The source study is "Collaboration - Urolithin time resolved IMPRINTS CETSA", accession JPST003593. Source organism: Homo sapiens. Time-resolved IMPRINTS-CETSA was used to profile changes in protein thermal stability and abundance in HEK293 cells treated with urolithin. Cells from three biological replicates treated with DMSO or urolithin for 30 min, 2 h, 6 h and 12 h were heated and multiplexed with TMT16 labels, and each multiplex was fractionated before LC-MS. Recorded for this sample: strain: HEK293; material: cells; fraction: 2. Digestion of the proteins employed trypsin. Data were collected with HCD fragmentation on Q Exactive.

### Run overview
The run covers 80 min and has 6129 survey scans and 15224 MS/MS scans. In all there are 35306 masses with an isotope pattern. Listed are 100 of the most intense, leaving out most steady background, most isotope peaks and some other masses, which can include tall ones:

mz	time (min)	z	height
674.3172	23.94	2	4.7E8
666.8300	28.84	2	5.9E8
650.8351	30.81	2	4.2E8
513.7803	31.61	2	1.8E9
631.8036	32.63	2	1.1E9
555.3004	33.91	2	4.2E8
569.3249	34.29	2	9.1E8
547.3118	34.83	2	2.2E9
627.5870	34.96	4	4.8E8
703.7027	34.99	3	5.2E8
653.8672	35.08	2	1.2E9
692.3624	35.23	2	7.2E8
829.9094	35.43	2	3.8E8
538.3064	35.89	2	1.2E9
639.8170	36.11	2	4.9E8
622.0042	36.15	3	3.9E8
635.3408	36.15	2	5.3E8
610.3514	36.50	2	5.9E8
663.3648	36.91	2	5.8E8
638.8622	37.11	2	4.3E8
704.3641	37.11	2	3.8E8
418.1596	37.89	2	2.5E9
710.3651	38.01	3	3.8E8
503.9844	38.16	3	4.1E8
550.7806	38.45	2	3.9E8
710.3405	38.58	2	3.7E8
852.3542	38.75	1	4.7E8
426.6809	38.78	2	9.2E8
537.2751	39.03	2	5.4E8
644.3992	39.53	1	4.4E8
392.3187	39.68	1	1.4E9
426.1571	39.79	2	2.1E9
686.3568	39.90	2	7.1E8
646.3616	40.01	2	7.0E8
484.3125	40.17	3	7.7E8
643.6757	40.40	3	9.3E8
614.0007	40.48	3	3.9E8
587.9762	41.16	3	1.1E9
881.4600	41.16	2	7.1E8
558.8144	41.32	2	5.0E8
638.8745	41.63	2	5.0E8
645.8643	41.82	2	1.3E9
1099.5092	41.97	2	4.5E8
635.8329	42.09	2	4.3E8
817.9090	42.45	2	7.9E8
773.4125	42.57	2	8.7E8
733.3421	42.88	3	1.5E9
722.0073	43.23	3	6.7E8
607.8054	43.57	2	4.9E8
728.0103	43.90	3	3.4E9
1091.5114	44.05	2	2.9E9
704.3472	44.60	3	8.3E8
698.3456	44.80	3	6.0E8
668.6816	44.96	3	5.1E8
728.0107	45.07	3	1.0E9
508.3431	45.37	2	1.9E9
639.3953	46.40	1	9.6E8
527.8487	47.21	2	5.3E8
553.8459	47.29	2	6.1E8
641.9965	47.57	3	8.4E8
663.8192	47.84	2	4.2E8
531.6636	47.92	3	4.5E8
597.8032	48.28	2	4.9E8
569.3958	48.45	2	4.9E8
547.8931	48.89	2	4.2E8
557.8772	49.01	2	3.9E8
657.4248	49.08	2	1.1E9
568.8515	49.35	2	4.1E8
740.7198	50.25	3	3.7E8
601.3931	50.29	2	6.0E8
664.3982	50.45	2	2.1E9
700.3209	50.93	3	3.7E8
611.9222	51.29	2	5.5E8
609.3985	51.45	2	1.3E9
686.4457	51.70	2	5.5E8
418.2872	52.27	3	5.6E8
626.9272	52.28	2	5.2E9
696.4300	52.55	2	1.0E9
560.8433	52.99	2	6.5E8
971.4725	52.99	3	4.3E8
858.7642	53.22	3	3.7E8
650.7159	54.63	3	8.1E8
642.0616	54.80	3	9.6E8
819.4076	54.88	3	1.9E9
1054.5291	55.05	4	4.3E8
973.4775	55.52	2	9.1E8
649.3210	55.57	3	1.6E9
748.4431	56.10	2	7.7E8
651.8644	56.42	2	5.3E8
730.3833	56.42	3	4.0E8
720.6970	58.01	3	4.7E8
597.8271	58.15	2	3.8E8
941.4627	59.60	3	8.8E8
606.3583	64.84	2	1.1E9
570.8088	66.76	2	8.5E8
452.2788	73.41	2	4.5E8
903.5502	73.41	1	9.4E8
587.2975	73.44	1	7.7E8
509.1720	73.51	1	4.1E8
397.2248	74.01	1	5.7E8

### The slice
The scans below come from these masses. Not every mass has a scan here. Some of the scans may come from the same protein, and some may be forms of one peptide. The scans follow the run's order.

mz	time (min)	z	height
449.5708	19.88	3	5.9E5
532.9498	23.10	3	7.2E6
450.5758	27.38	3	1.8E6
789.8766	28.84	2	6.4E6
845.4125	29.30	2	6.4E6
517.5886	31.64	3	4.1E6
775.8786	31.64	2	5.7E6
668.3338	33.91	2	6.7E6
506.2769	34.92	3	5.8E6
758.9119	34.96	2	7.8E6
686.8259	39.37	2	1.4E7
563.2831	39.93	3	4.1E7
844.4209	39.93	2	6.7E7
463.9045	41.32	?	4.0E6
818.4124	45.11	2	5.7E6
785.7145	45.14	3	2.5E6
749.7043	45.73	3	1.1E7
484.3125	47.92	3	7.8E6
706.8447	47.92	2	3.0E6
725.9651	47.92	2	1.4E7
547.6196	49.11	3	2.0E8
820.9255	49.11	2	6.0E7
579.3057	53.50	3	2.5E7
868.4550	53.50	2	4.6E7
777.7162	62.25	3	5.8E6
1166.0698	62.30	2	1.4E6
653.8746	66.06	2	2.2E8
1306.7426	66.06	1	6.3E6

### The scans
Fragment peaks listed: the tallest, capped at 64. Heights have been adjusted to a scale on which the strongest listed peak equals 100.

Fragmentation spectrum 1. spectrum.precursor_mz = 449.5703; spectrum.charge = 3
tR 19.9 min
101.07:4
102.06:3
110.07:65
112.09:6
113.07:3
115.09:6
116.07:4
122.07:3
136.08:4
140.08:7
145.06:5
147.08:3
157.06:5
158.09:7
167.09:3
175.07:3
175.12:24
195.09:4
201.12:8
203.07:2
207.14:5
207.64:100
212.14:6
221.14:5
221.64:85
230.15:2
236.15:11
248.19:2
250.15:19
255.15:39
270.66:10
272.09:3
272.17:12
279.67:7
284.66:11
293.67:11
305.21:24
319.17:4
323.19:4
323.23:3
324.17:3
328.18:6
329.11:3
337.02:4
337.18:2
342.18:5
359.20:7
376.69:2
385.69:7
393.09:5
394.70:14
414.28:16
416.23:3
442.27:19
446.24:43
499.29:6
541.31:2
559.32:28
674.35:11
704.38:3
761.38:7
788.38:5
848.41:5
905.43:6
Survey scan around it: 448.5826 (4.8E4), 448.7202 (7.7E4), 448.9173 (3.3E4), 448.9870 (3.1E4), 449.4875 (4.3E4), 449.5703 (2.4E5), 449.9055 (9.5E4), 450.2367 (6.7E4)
Identified fragments:
y1: 175.12
y2: 272.17
y3: 359.20
y4: 446.24
y5: 559.32
y6: 674.35
y7: 761.38
y8: 848.41
y9: 905.43
b1: 442.27
b1(2+): 221.64
b2: 499.29
b2(2+): 250.15
b3(2+): 293.67
b4(2+): 337.18
b5: 788.38
b5(2+): 394.70
y1-17: 158.09
y2-17: 255.15
y3-17: 342.18
y5-18: 541.31
b3-18(2+): 284.66
b4-18(2+): 328.18
b5-18(2+): 385.69
a1: 414.28
int GS: 145.06
int SS-28: 147.08
int SS-18: 157.06
int SS: 175.07
int IS: 201.12
int SD: 203.07
imm H: 110.07
imm R-17: 112.09
intact tag: 305.21
Peptide: (tmtpro)-HGSSDISSPR (99%)

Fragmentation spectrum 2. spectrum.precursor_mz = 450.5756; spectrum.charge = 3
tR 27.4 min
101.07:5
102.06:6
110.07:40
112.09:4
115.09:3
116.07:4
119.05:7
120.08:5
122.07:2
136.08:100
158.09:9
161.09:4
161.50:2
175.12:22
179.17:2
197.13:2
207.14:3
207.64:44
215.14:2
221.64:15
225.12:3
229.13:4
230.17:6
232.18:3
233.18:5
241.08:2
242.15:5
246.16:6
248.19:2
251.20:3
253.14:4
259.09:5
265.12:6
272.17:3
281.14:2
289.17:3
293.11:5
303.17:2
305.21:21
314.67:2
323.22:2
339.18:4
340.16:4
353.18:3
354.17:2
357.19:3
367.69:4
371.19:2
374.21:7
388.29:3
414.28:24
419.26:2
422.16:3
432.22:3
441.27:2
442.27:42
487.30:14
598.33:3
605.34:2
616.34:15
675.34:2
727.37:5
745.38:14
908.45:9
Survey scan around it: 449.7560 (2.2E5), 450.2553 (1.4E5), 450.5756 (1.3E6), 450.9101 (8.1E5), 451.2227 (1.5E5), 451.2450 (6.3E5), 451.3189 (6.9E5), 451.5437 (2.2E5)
Identified fragments:
y1: 175.12
y2: 246.16
y3: 374.21
y4: 487.30
y5: 616.34
y6: 745.38
y7: 908.45
b1: 442.27
b1(2+): 221.64
b2: 605.34
b2(2+): 303.17
b3(2+): 367.69
b4(2+): 432.22
y1-17: 158.09
y2-17: 229.13
y3-17: 357.19
y5-18: 598.33
y6-18: 727.37
a1: 414.28
int EE-18: 241.08
int LQ: 242.15
int EE: 259.09
int YE-28: 265.12
int YE: 293.11
int ELQ-18: 353.18
int ELQ: 371.19
int YEE: 422.16
imm Q: 101.07
imm E: 102.06
imm H: 110.07
imm R-17: 112.09
imm Y: 136.08
intact tag: 305.21
Peptide: (tmtpro)-HYEELQAR (99%)

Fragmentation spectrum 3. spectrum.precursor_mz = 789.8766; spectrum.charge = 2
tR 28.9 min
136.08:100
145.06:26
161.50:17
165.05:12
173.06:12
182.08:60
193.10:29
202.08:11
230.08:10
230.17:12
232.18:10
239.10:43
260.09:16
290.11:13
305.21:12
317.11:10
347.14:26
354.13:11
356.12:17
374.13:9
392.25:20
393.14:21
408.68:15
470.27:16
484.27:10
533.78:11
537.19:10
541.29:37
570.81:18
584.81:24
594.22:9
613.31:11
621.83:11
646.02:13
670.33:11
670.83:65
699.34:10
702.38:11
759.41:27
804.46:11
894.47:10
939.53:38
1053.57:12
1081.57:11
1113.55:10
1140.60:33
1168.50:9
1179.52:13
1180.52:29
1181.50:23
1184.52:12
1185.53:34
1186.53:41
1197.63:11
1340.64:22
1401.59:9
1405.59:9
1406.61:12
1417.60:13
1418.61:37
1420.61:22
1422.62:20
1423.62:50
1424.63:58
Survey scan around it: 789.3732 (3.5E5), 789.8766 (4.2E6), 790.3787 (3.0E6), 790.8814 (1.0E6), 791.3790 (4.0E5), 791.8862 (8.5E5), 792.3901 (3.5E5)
Identified fragments: -
Peptide: not identified

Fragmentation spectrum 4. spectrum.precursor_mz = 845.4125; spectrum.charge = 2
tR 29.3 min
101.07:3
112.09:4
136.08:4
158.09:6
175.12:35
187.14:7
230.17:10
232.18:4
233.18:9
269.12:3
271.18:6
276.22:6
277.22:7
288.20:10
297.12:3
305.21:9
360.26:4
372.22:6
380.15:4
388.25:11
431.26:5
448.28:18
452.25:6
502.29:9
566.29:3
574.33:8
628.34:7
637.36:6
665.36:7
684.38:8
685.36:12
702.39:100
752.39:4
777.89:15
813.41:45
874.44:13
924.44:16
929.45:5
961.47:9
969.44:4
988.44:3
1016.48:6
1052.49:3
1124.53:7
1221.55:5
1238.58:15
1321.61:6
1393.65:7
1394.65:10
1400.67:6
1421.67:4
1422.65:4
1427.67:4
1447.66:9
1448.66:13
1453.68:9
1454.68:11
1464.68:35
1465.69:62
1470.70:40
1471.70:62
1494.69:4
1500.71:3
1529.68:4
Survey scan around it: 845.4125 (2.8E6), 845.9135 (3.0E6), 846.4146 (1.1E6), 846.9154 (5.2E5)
Identified fragments:
y1: 175.12
y2: 288.20
y5: 574.33
y6: 702.39
y8: 874.44
y9: 961.47
y10: 1124.53
y11: 1238.58
b1: 452.25
b2: 566.29
b6: 988.44
y1-17: 158.09
y2-17: 271.18
y3-17: 372.22
y6-18: 684.38
y6-17: 685.36
y11-17: 1221.55
b2-64: 502.29
b3-64: 665.36
b4-64: 752.39
b6-64: 924.44
b7-64: 1052.49
prec-64(2+): 813.41
imm Q: 101.07
imm R-17: 112.09
imm Y: 136.08
intact tag: 305.21
Peptide: (tmtpro)-M(ox)NYSGDQGQTIR (99%)

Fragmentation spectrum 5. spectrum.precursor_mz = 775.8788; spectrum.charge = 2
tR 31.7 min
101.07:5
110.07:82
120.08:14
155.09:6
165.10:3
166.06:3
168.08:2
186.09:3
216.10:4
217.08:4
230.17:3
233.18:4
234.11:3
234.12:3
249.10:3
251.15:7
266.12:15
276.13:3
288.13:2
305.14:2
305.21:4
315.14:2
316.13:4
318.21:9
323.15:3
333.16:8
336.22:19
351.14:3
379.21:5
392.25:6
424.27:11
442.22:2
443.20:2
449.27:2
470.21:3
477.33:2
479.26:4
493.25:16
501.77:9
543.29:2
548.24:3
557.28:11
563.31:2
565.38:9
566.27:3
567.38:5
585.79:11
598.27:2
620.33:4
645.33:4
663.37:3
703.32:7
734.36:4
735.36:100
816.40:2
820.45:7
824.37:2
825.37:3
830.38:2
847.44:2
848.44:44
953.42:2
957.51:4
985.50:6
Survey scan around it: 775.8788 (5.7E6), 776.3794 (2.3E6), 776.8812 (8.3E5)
Identified fragments:
y2: 234.11
y6: 703.32
y7: 816.40
b1: 392.25
b2: 449.27
b4: 563.31
b5: 620.33
b6: 735.36
b7: 848.44
b8: 985.50
b8(2+): 493.25
b9(2+): 557.28
b10(2+): 585.79
y2-18: 216.10
y2-17: 217.08
y5-18: 548.24
a7: 820.45
a8: 957.51
int QG: 186.09
int IH: 251.15
int HQ: 266.12
int FQ: 276.13
int HQG: 323.15
int QGF: 333.16
int IHQ: 379.21
int HQGF: 470.21
imm Q: 101.07
imm H: 110.07
imm F: 120.08
intact tag: 305.21
Peptide: (tmtpro)-SGGGGDIHQGFQS (99%)

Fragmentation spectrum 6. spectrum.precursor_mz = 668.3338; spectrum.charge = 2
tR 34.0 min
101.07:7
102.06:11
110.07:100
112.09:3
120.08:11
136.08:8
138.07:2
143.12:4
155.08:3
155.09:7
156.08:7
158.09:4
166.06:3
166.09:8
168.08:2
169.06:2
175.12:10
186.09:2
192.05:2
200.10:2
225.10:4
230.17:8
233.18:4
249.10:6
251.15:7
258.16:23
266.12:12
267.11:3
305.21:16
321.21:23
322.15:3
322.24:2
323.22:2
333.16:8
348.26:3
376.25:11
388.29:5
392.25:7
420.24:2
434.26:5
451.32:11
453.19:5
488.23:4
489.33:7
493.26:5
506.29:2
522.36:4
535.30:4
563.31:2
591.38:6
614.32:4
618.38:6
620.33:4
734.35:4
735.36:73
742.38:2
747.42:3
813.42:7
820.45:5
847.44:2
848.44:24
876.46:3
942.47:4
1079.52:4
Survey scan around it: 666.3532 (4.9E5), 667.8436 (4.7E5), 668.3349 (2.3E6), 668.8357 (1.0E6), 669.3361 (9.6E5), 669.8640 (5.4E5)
Relative to scan 5, the neutral mass is about 215.09 Da lighter. Shared peaks include scan 5's b1, b4, b5, b6, b7 and b8(2+). Moved by the same mass: scan 5's y6 to 488.23 (y4 here).
Identified fragments:
y1: 166.09
y4: 488.23
b1: 392.25
b3: 506.29
b4: 563.31
b5: 620.33
b6: 735.36
b7: 848.44
b8(2+): 493.26
y3-18: 333.16
a7: 820.45
int QG-28: 158.09
int QG: 186.09
int IH: 251.15
int HQ: 266.12
imm Q: 101.07
imm H: 110.07
imm F: 120.08
intact tag: 305.21
Peptide: (tmtpro)-SGGGGDIHQGF (99%)

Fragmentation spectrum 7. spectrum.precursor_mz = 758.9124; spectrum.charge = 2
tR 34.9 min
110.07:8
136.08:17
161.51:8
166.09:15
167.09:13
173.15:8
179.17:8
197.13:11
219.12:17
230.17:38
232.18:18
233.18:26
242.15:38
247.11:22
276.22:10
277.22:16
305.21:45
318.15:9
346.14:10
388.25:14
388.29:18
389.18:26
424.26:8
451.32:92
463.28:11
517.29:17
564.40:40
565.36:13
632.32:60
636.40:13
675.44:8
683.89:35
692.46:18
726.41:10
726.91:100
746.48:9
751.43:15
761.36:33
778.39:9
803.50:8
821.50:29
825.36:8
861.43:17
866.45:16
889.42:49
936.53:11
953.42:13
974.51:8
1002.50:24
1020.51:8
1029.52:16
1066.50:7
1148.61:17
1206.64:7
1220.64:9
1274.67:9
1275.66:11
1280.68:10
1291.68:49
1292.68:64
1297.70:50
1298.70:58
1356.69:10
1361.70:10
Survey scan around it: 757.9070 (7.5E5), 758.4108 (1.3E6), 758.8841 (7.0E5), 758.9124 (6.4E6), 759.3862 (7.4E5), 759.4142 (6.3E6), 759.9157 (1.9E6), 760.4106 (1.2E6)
Identified fragments:
y1: 451.32
y2: 564.40
y3: 692.46
y4: 821.50
y5: 936.53
b4: 825.36
b5: 953.42
b6: 1066.50
y3-17: 675.44
y4-18: 803.50
b2-64: 517.29
b3-64: 632.32
b4-64: 761.36
b5-64: 889.42
b6-64: 1002.50
a1: 424.26
prec-64(2+): 726.91
intact tag: 305.21
Peptide: (tmtpro)-M(ox)EDEQLK(tmtpro) (99%)

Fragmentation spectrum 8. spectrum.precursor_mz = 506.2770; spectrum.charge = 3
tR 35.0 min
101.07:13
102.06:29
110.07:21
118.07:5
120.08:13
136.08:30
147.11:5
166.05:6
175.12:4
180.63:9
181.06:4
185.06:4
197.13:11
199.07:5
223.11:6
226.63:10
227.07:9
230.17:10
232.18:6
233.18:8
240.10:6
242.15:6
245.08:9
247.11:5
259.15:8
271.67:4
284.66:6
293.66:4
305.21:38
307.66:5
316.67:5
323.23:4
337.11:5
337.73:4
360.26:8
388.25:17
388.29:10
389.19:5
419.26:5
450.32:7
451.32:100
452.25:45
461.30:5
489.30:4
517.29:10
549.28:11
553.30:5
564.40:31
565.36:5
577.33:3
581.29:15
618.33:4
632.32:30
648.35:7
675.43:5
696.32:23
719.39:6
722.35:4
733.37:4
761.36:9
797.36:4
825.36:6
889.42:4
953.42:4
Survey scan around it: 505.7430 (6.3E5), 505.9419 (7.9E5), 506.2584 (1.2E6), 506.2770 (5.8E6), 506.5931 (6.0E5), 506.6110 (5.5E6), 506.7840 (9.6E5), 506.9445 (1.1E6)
Same neutral mass as scan 7, at another charge and at about the same time. Recurring here: that scan's b4, b5, y1 and y2.
Identified fragments:
y1: 451.32
y2: 564.40
b1: 452.25
b2: 581.29
b3: 696.32
b4: 825.36
b5: 953.42
y3-17: 675.43
b2-64: 517.29
b3-64: 632.32
b4-64: 761.36
b5-64: 889.42
a2: 553.30
a4: 797.36
imm Q: 101.07
imm E: 102.06
intact tag: 305.21
Peptide: (tmtpro)-M(ox)EDEQLK(tmtpro) (99%)

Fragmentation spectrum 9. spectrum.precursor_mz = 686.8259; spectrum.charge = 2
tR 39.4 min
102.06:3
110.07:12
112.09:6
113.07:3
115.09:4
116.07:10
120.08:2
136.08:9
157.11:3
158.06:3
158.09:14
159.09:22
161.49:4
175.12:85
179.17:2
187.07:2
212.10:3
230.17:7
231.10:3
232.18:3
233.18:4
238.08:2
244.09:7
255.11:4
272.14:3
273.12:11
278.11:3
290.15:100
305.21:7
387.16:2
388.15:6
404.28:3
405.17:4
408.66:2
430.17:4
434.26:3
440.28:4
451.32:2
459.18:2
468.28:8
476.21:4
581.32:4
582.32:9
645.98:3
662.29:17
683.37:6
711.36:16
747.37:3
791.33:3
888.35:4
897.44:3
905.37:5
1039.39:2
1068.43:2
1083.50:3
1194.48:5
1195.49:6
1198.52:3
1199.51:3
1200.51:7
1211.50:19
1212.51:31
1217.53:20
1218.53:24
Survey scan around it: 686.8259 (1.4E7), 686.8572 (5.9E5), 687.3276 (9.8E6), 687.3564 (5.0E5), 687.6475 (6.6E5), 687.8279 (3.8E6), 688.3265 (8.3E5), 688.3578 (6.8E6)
Identified fragments:
y1: 175.12
y2: 290.15
y3: 405.17
y4: 476.21
y5: 662.29
y6: 791.33
y7: 905.37
b1: 468.28
b2: 582.32
b3: 711.36
b4: 897.44
b6: 1083.50
b7: 1198.52
y1-18: 157.11
y1-17: 158.09
y2-18: 272.14
y2-17: 273.12
y3-18: 387.16
y3-17: 388.15
y4-17: 459.18
y7-17: 888.35
a1: 440.28
a3: 683.37
int AD: 187.07
int NE: 244.09
int NEW: 430.17
imm E: 102.06
imm R-17: 112.09
imm Y: 136.08
imm W: 159.09
intact tag: 305.21
Peptide: (tmtpro)-YNEWADDR (99%)

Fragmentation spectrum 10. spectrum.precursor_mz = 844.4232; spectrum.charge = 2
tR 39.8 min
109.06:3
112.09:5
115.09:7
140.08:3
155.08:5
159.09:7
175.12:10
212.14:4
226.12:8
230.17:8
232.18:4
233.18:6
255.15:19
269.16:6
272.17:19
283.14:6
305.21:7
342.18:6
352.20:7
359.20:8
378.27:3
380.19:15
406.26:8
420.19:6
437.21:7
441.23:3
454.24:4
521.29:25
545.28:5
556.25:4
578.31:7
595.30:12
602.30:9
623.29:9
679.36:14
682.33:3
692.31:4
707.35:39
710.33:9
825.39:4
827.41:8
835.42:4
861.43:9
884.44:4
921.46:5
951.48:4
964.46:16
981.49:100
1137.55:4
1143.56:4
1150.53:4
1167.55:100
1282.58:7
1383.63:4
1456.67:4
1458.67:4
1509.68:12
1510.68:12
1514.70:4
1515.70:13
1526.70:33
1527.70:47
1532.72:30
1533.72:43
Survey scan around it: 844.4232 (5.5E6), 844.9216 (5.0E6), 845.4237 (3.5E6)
Identified fragments:
y1: 175.12
y2: 272.17
y3: 359.20
y4: 545.28
y5: 602.30
y7: 827.41
y8: 884.44
y9: 981.49
y11: 1167.55
y12: 1282.58
b1: 406.26
b2: 521.29
b3: 578.31
b4: 707.35
b6: 861.43
b9: 1143.56
y2-17: 255.15
y3-17: 342.18
y9-17: 964.46
y11-17: 1150.53
a1: 378.27
a4: 679.36
prec-18(2+): 835.42
int PG: 155.08
int PQ: 226.12
int GPQ: 283.14
int PGPQ: 380.19
int PGPQG: 437.21
int PQGWS: 556.25
int PGPQGW: 623.29
imm R-17: 112.09
imm W: 159.09
intact tag: 305.21
Peptide: (tmtpro)-TDGEPGPQGWSPR (99%)

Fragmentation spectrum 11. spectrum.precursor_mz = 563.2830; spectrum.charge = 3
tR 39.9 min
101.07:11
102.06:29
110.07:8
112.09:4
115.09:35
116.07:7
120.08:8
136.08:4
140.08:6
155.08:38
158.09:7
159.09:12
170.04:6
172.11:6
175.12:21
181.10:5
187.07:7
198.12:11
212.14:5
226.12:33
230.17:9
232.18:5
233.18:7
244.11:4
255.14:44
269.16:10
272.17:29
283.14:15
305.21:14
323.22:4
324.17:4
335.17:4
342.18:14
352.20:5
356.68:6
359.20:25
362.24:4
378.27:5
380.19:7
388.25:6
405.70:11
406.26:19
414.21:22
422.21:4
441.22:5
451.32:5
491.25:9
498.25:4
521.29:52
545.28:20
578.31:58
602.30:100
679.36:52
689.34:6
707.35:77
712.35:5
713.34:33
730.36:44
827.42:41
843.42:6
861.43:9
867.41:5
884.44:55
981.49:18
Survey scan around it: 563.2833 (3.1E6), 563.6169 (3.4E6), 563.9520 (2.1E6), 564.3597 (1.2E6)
Same neutral mass as scan 10, at another charge and at about the same time. Shared peaks include that scan's y1, y2, y3, y4, y5, y7, y8 and y9.
Identified fragments:
y1: 175.12
y2: 272.17
y3: 359.20
y4: 545.28
y5: 602.30
y6: 730.36
y7: 827.42
y7(2+): 414.21
y8: 884.44
y9: 981.49
y9(2+): 491.25
b1: 406.26
b2: 521.29
b3: 578.31
b4: 707.35
b6: 861.43
y1-17: 158.09
y2-17: 255.14
y3-17: 342.18
y6-18: 712.35
y6-17: 713.34
y6-18(2+): 356.68
y7-17(2+): 405.70
y8-17: 867.41
b4-18: 689.34
b6-18: 843.42
a1: 378.27
a4: 679.36
int PG: 155.08
int GE: 187.07
int PQ-28: 198.12
int PQ: 226.12
int GW: 244.11
int GPQ: 283.14
int PGPQ: 380.19
imm Q: 101.07
imm E: 102.06
imm R-17: 112.09
imm W: 159.09
intact tag: 305.21
Peptide: (tmtpro)-TDGEPGPQGWSPR (99%)

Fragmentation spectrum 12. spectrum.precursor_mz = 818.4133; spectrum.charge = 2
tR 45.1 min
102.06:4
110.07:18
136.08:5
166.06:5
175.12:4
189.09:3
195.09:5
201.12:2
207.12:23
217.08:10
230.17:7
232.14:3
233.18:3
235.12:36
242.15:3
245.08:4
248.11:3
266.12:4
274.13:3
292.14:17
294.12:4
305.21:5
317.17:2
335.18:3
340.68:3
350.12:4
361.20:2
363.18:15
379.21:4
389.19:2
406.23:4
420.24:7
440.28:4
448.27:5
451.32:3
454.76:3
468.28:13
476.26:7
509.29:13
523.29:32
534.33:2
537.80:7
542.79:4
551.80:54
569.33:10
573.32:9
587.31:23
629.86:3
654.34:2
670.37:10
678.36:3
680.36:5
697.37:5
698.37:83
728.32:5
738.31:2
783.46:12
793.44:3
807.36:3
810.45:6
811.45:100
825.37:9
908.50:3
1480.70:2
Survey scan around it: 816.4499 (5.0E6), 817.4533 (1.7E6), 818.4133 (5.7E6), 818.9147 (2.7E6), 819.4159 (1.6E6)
Identified fragments:
y3: 350.12
y7: 728.32
y8: 825.37
b1: 468.28
b2: 569.33
b3: 698.37
b4: 811.45
b5: 908.50
b6(2+): 523.29
b7(2+): 551.80
b8(2+): 587.31
y2-18: 245.08
y8-18: 807.36
b3-18: 680.36
b4-18: 793.44
b7-18(2+): 542.79
b10-18(2+): 678.36
a1: 440.28
a3: 670.37
a4: 783.46
int SE-28: 189.09
int HG: 195.09
int IS: 201.12
int PH-28: 207.12
int SE: 217.08
int PH: 235.12
int GAI: 242.15
int HGA: 266.12
int PHG: 292.14
int PHGA: 363.18
int HGAI: 379.21
int PHGAI: 476.26
imm E: 102.06
imm H: 110.07
imm Y: 136.08
intact tag: 305.21
Peptide: (tmtpro)-YTELPHGAISED (99%)

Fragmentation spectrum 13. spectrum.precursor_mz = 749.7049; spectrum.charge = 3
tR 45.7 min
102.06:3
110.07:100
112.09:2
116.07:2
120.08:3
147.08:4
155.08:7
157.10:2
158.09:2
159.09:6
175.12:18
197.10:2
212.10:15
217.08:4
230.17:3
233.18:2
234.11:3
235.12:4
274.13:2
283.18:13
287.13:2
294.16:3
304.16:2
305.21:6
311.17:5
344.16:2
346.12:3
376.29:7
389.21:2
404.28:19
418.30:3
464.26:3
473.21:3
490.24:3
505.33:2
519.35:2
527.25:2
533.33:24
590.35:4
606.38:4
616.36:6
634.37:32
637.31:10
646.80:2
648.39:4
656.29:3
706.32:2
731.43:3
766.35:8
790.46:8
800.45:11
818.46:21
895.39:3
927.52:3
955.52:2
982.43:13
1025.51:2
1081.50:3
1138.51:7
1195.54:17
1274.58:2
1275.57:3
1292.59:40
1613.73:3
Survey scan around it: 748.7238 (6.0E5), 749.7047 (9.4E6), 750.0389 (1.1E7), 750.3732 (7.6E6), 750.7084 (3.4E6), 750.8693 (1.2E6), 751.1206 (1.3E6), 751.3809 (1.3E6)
Identified fragments:
y1: 175.12
y2: 304.16
y3: 490.24
y4: 637.31
y5: 766.35
y6: 895.39
y7: 982.43
y8: 1081.50
y9: 1138.51
y10: 1195.54
y11: 1292.59
y11(2+): 646.80
y14: 1613.73
b1: 404.28
b2: 533.33
b3: 634.37
b4: 731.43
b5: 818.46
b6: 955.52
y1-17: 158.09
y2-17: 287.13
y3-17: 473.21
y11-18: 1274.58
y11-17: 1275.57
y12-18(2+): 706.32
b3-18: 616.36
b5-18: 800.45
a1: 376.29
a2: 505.33
a3: 606.38
a5: 790.46
a6: 927.52
int PG: 155.08
int GV: 157.10
int PGG: 212.10
int SE: 217.08
int HP: 235.12
int PGGV: 311.17
int SEE: 346.12
int PGGVSE: 527.25
imm E: 102.06
imm H: 110.07
imm R-17: 112.09
imm F: 120.08
imm W: 159.09
intact tag: 305.21
Peptide: (tmtpro)-VETPSHPGGVSEEFWER (99%)

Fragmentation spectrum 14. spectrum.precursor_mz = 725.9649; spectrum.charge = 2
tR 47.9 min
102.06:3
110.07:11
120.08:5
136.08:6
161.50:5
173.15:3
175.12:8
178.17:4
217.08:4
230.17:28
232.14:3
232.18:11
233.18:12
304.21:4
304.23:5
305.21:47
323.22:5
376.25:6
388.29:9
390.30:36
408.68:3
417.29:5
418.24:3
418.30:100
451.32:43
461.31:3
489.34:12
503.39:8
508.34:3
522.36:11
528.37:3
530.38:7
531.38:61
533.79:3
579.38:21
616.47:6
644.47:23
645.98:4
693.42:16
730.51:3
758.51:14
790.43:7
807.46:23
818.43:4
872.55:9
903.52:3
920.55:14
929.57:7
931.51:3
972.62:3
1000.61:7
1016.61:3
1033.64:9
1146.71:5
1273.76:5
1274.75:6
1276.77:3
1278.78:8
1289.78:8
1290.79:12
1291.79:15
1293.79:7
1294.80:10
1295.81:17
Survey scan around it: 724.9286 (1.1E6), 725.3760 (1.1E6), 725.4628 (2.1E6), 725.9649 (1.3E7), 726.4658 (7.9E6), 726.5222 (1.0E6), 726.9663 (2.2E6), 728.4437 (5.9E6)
Identified fragments:
y1: 451.32
y2: 522.36
y3: 579.38
y4: 693.42
y5: 807.46
y6: 920.55
y7: 1033.64
b1: 418.30
b2: 531.38
b3: 644.47
b4: 758.51
b5: 872.55
b6: 929.57
b7: 1000.61
y5-17: 790.43
y6-17: 903.52
y7-17: 1016.61
a1: 390.30
a2: 503.39
a3: 616.47
a4: 730.51
a7: 972.62
intact tag: 305.21
Peptide: (tmtpro)-LLLNNGAK(tmtpro) (99%)

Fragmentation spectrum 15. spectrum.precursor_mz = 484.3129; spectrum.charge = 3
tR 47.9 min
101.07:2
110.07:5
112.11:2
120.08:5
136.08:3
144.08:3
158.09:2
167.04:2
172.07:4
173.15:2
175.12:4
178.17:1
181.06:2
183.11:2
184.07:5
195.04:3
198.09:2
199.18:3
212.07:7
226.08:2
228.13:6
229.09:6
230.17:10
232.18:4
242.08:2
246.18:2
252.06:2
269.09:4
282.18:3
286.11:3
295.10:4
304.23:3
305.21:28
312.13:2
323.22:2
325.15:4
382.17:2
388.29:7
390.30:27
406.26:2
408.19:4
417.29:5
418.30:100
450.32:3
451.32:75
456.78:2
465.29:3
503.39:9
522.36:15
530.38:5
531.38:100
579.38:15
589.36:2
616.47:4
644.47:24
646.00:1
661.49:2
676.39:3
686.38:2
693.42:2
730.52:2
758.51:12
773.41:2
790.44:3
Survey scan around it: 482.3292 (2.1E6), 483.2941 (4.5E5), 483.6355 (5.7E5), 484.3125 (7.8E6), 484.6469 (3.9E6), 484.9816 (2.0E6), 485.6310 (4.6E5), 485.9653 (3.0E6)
The same neutral mass as scan 14, at another charge and at about the same time. The peaks in common include scan 14's b1, b2, b3, b4, y1, y2, y3 and y4.
Identified fragments:
y1: 451.32
y2: 522.36
y3: 579.38
y4: 693.42
b1: 418.30
b2: 531.38
b3: 644.47
b4: 758.51
y4-17: 676.39
y5-17: 790.44
a1: 390.30
a2: 503.39
a3: 616.47
a4: 730.52
int NG-28: 144.08
int NG: 172.07
int LN: 228.13
int NN: 229.09
int NNG: 286.11
intact tag: 305.21
Peptide: (tmtpro)-LLLNNGAK(tmtpro) (99%)

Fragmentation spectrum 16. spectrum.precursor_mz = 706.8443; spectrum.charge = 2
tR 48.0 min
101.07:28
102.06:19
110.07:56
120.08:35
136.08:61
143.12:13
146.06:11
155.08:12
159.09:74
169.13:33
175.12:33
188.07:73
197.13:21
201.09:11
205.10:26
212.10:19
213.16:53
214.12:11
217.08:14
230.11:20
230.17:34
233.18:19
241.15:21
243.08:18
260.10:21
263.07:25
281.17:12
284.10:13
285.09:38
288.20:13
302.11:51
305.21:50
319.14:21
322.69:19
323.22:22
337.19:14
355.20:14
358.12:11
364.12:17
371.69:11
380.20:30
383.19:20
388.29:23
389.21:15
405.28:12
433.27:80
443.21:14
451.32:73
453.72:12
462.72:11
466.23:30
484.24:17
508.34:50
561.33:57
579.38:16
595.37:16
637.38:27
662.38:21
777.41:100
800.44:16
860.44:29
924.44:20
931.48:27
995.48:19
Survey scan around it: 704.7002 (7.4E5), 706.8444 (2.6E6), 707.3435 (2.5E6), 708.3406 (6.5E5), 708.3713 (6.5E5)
Identified fragments:
y1: 205.10
y2: 319.14
b1: 433.27
b2: 561.33
b3: 662.38
b4: 777.41
b5: 924.44
b6: 995.48
y2-17: 302.11
b5-64: 860.44
b6-64: 931.48
a1: 405.28
int TDM(ox): 364.12
imm Q: 101.07
imm W: 159.09
intact tag: 305.21
Peptide: (tmtpro)-QQTDM(ox)AVNW (99%)

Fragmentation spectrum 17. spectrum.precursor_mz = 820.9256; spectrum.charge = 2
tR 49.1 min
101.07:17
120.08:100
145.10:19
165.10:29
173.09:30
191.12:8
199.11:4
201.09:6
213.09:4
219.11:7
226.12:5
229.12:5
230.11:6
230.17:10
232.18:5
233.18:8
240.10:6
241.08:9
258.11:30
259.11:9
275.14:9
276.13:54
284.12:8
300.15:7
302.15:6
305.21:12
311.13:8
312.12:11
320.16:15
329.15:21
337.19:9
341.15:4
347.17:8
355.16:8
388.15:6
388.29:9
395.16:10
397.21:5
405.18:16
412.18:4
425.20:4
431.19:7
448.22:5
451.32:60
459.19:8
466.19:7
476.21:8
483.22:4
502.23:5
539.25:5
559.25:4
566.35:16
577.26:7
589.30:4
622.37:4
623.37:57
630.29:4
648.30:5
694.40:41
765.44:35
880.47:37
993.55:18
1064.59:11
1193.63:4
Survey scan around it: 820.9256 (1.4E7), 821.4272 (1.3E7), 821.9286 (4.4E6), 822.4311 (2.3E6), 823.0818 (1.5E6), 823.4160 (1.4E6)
Identified fragments:
y1: 451.32
y2: 566.35
y3: 623.37
y4: 694.40
y5: 765.44
y6: 880.47
y7: 993.55
y8: 1064.59
y9: 1193.63
b2: 173.09
b3: 320.16
b4: 448.22
b5: 577.26
b6: 648.30
b3-18: 302.15
b4-17: 431.19
b5-18: 559.25
b6-18: 630.29
a2: 145.10
int AF-28: 191.12
int EA: 201.09
int AF: 219.11
int LD: 229.12
int QE-28: 230.11
int QE-18: 240.10
int QE: 258.11
int FQ: 276.13
int ALD: 300.15
int QEA-18: 311.13
int QEA: 329.15
int AFQ: 347.17
int FQE: 405.18
int AFQE: 476.21
imm Q: 101.07
imm F: 120.08
intact tag: 305.21
Peptide: TAFQEALDAAGDK(tmtpro) (99%)

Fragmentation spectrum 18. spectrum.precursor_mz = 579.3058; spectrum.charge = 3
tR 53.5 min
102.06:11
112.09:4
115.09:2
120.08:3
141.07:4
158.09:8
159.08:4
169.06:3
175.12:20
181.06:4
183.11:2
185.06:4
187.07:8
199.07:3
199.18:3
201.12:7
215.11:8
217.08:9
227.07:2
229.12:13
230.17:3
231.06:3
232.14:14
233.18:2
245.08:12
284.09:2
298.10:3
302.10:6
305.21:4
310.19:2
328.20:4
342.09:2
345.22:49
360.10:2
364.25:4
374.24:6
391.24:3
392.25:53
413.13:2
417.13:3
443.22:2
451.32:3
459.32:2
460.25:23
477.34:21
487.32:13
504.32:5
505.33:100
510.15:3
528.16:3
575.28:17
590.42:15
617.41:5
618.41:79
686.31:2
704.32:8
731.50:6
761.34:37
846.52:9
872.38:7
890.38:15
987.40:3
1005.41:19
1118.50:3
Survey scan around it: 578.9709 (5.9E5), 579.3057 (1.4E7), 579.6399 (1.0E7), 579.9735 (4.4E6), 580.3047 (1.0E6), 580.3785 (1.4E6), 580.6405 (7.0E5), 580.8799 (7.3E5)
Identified fragments:
y1: 175.12
y2: 232.14
y3: 345.22
y4: 460.25
y5: 575.28
y6: 704.32
y7: 761.34
y8: 890.38
y9: 1005.41
y10: 1118.50
b1: 392.25
b2: 505.33
b3: 618.41
b4: 731.50
b5: 846.52
y1-17: 158.09
y2-17: 215.11
y3-17: 328.20
y4-17: 443.22
y6-18: 686.31
y8-18: 872.38
y9-18: 987.40
b2-18: 487.32
a1: 364.25
a2: 477.34
a3: 590.42
int EG-28: 159.08
int EG-18: 169.06
int EG: 187.07
int ID-28: 201.12
int DE-28: 217.08
int DE-18: 227.07
int ID: 229.12
int DD: 231.06
int DE: 245.08
int DEG-18: 284.09
int DEG: 302.10
int EDD-18: 342.09
int EDD: 360.10
int GEDD: 417.13
imm E: 102.06
imm R-17: 112.09
intact tag: 305.21
Peptide: (tmtpro)-SLIIDEGEDDLGR (99%)

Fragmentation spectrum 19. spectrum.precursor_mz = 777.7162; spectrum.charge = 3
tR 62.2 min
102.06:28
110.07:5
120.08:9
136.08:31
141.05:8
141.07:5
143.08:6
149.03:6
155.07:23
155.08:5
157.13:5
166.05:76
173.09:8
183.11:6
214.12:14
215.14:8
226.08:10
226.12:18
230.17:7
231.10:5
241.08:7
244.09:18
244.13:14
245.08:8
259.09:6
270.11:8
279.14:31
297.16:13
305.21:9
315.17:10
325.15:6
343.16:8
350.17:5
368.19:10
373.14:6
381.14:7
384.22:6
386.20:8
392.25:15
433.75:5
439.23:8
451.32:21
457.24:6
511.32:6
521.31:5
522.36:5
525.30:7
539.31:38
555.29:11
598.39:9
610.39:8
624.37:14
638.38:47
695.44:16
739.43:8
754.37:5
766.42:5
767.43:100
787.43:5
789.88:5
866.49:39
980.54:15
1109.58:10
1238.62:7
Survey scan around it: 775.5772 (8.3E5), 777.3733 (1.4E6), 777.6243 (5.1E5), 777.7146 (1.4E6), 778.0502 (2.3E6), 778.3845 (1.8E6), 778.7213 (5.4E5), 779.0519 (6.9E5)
Identified fragments:
y1: 166.05
y2: 279.14
y3: 350.17
b1: 392.25
b2: 539.31
b3: 638.38
b4: 767.43
b5: 866.49
b6: 980.54
b7: 1109.58
b8: 1238.62
y2-64: 215.14
b2-18: 521.31
a2: 511.32
a3: 610.39
a4: 739.43
int AA: 143.08
int AT-18: 155.08
int AT: 173.09
int VN: 214.12
int NE-18: 226.08
int AAT-18: 226.12
int TE: 231.10
int EE-18: 241.08
int NE: 244.09
int AAT: 244.13
int EE: 259.09
int AAAT: 315.17
int EVN-18: 325.15
int EVN: 343.16
int NEE: 373.14
imm E: 102.06
imm F: 120.08
intact tag: 305.21
Peptide: (tmtpro)-SFVEVNEEGTEAAAATAAIM(ox) (99%)

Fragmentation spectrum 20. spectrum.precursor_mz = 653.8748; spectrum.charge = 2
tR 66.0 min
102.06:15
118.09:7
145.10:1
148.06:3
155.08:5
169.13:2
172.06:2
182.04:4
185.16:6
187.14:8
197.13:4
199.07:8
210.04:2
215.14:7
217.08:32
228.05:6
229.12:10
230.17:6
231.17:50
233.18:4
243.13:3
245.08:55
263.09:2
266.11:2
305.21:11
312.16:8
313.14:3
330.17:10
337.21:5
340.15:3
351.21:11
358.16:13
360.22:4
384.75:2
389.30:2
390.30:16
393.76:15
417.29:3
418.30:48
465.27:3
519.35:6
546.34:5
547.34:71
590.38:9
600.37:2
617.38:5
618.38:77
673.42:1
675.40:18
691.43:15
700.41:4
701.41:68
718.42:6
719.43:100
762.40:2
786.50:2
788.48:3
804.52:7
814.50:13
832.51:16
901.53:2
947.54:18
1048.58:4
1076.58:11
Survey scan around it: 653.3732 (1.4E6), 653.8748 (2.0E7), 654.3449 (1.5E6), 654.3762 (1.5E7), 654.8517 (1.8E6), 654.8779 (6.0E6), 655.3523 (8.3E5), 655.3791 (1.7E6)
Identified fragments:
y1: 118.09
y2: 231.17
y3: 360.22
b1: 418.30
b2: 547.34
b3: 618.38
b4: 719.43
b5: 832.51
b6: 947.54
b7: 1076.58
b3-18: 600.37
b4-18: 701.41
b5-18: 814.50
a1: 390.30
a2: 519.35
a3: 590.38
a4: 691.43
a5: 804.52
a7: 1048.58
int TI-28: 187.14
int TI-18: 197.13
int TI: 215.14
int N(deam)E-28: 217.08
int IN(deam): 229.12
int EL: 243.13
int N(deam)E: 245.08
int TIN(deam)-18: 312.16
int TIN(deam): 330.17
int IN(deam)E-18: 340.15
int IN(deam)E: 358.16
imm E: 102.06
intact tag: 305.21
Peptide: (tmtpro)-LEATIN(deam)ELV (99%)

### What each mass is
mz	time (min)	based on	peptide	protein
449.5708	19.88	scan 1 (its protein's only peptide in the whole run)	(tmtpro)-HGSSDISSPR	BUD13 (rests on one peptide)
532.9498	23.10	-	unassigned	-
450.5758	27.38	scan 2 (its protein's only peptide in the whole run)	(tmtpro)-HYEELQAR	SPTBN2 (rests on one peptide)
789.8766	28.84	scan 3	unassigned	-
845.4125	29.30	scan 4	(tmtpro)-M(ox)NYSGDQGQTIR	UBR4
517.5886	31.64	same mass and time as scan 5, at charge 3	(tmtpro)-SGGGGDIHQGFQS	SERPINB6
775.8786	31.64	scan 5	(tmtpro)-SGGGGDIHQGFQS	SERPINB6
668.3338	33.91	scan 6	(tmtpro)-SGGGGDIHQGF	SERPINB6
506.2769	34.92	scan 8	(tmtpro)-M(ox)EDEQLK(tmtpro)	CCS
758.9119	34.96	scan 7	(tmtpro)-M(ox)EDEQLK(tmtpro)	CCS
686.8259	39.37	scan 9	(tmtpro)-YNEWADDR	DHX38
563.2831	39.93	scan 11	(tmtpro)-TDGEPGPQGWSPR	DCTPP1
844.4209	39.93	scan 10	(tmtpro)-TDGEPGPQGWSPR	DCTPP1
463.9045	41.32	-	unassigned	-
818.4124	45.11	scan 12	(tmtpro)-YTELPHGAISED	DCTPP1
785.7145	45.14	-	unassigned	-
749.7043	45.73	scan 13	(tmtpro)-VETPSHPGGVSEEFWER	DHX38
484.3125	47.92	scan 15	(tmtpro)-LLLNNGAK(tmtpro)	AKR1B1
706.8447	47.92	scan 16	(tmtpro)-QQTDM(ox)AVNW	HDAC2
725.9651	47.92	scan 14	(tmtpro)-LLLNNGAK(tmtpro)	AKR1B1
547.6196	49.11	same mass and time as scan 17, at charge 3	TAFQEALDAAGDK(tmtpro)	TXN
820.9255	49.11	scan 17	TAFQEALDAAGDK(tmtpro)	TXN
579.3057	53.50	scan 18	(tmtpro)-SLIIDEGEDDLGR	CCS
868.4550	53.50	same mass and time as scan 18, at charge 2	(tmtpro)-SLIIDEGEDDLGR	CCS
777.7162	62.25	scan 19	(tmtpro)-SFVEVNEEGTEAAAATAAIM(ox)	SERPINB6
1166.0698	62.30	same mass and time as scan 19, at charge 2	(tmtpro)-SFVEVNEEGTEAAAATAAIM(ox)	SERPINB6
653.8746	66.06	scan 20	(tmtpro)-LEATIN(deam)ELV	TXN
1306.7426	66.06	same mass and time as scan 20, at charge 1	(tmtpro)-LEATIN(deam)ELV	TXN

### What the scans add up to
- Scans 5, 6 and 19: 3 peptides of Serpin B6 (SERPINB6, P35237). These scans cover residues 62-74 and 319-338 of its 376 residues.
- Scans 7, 8 and 18: 2 peptides of Copper chaperone for superoxide dismutase (CCS, O14618). These scans cover residues 183-189 and 197-209 of its 274 residues.
- Scans 9 and 13: 2 peptides of Pre-mRNA-splicing factor ATP-dependent RNA helicase PRP16 (DHX38, Q92620). These scans cover residues 115-131 and 274-281 of its 1227 residues.
- Scans 10, 11 and 12: 2 peptides of dCTP pyrophosphatase 1 (DCTPP1, Q9H773). These scans cover residues 75-87 and 141-152 of its 170 residues.
- Scans 17 and 20: 2 peptides of Thioredoxin (TXN, P10599). These scans cover residues 9-21 and 97-105 of its 105 residues.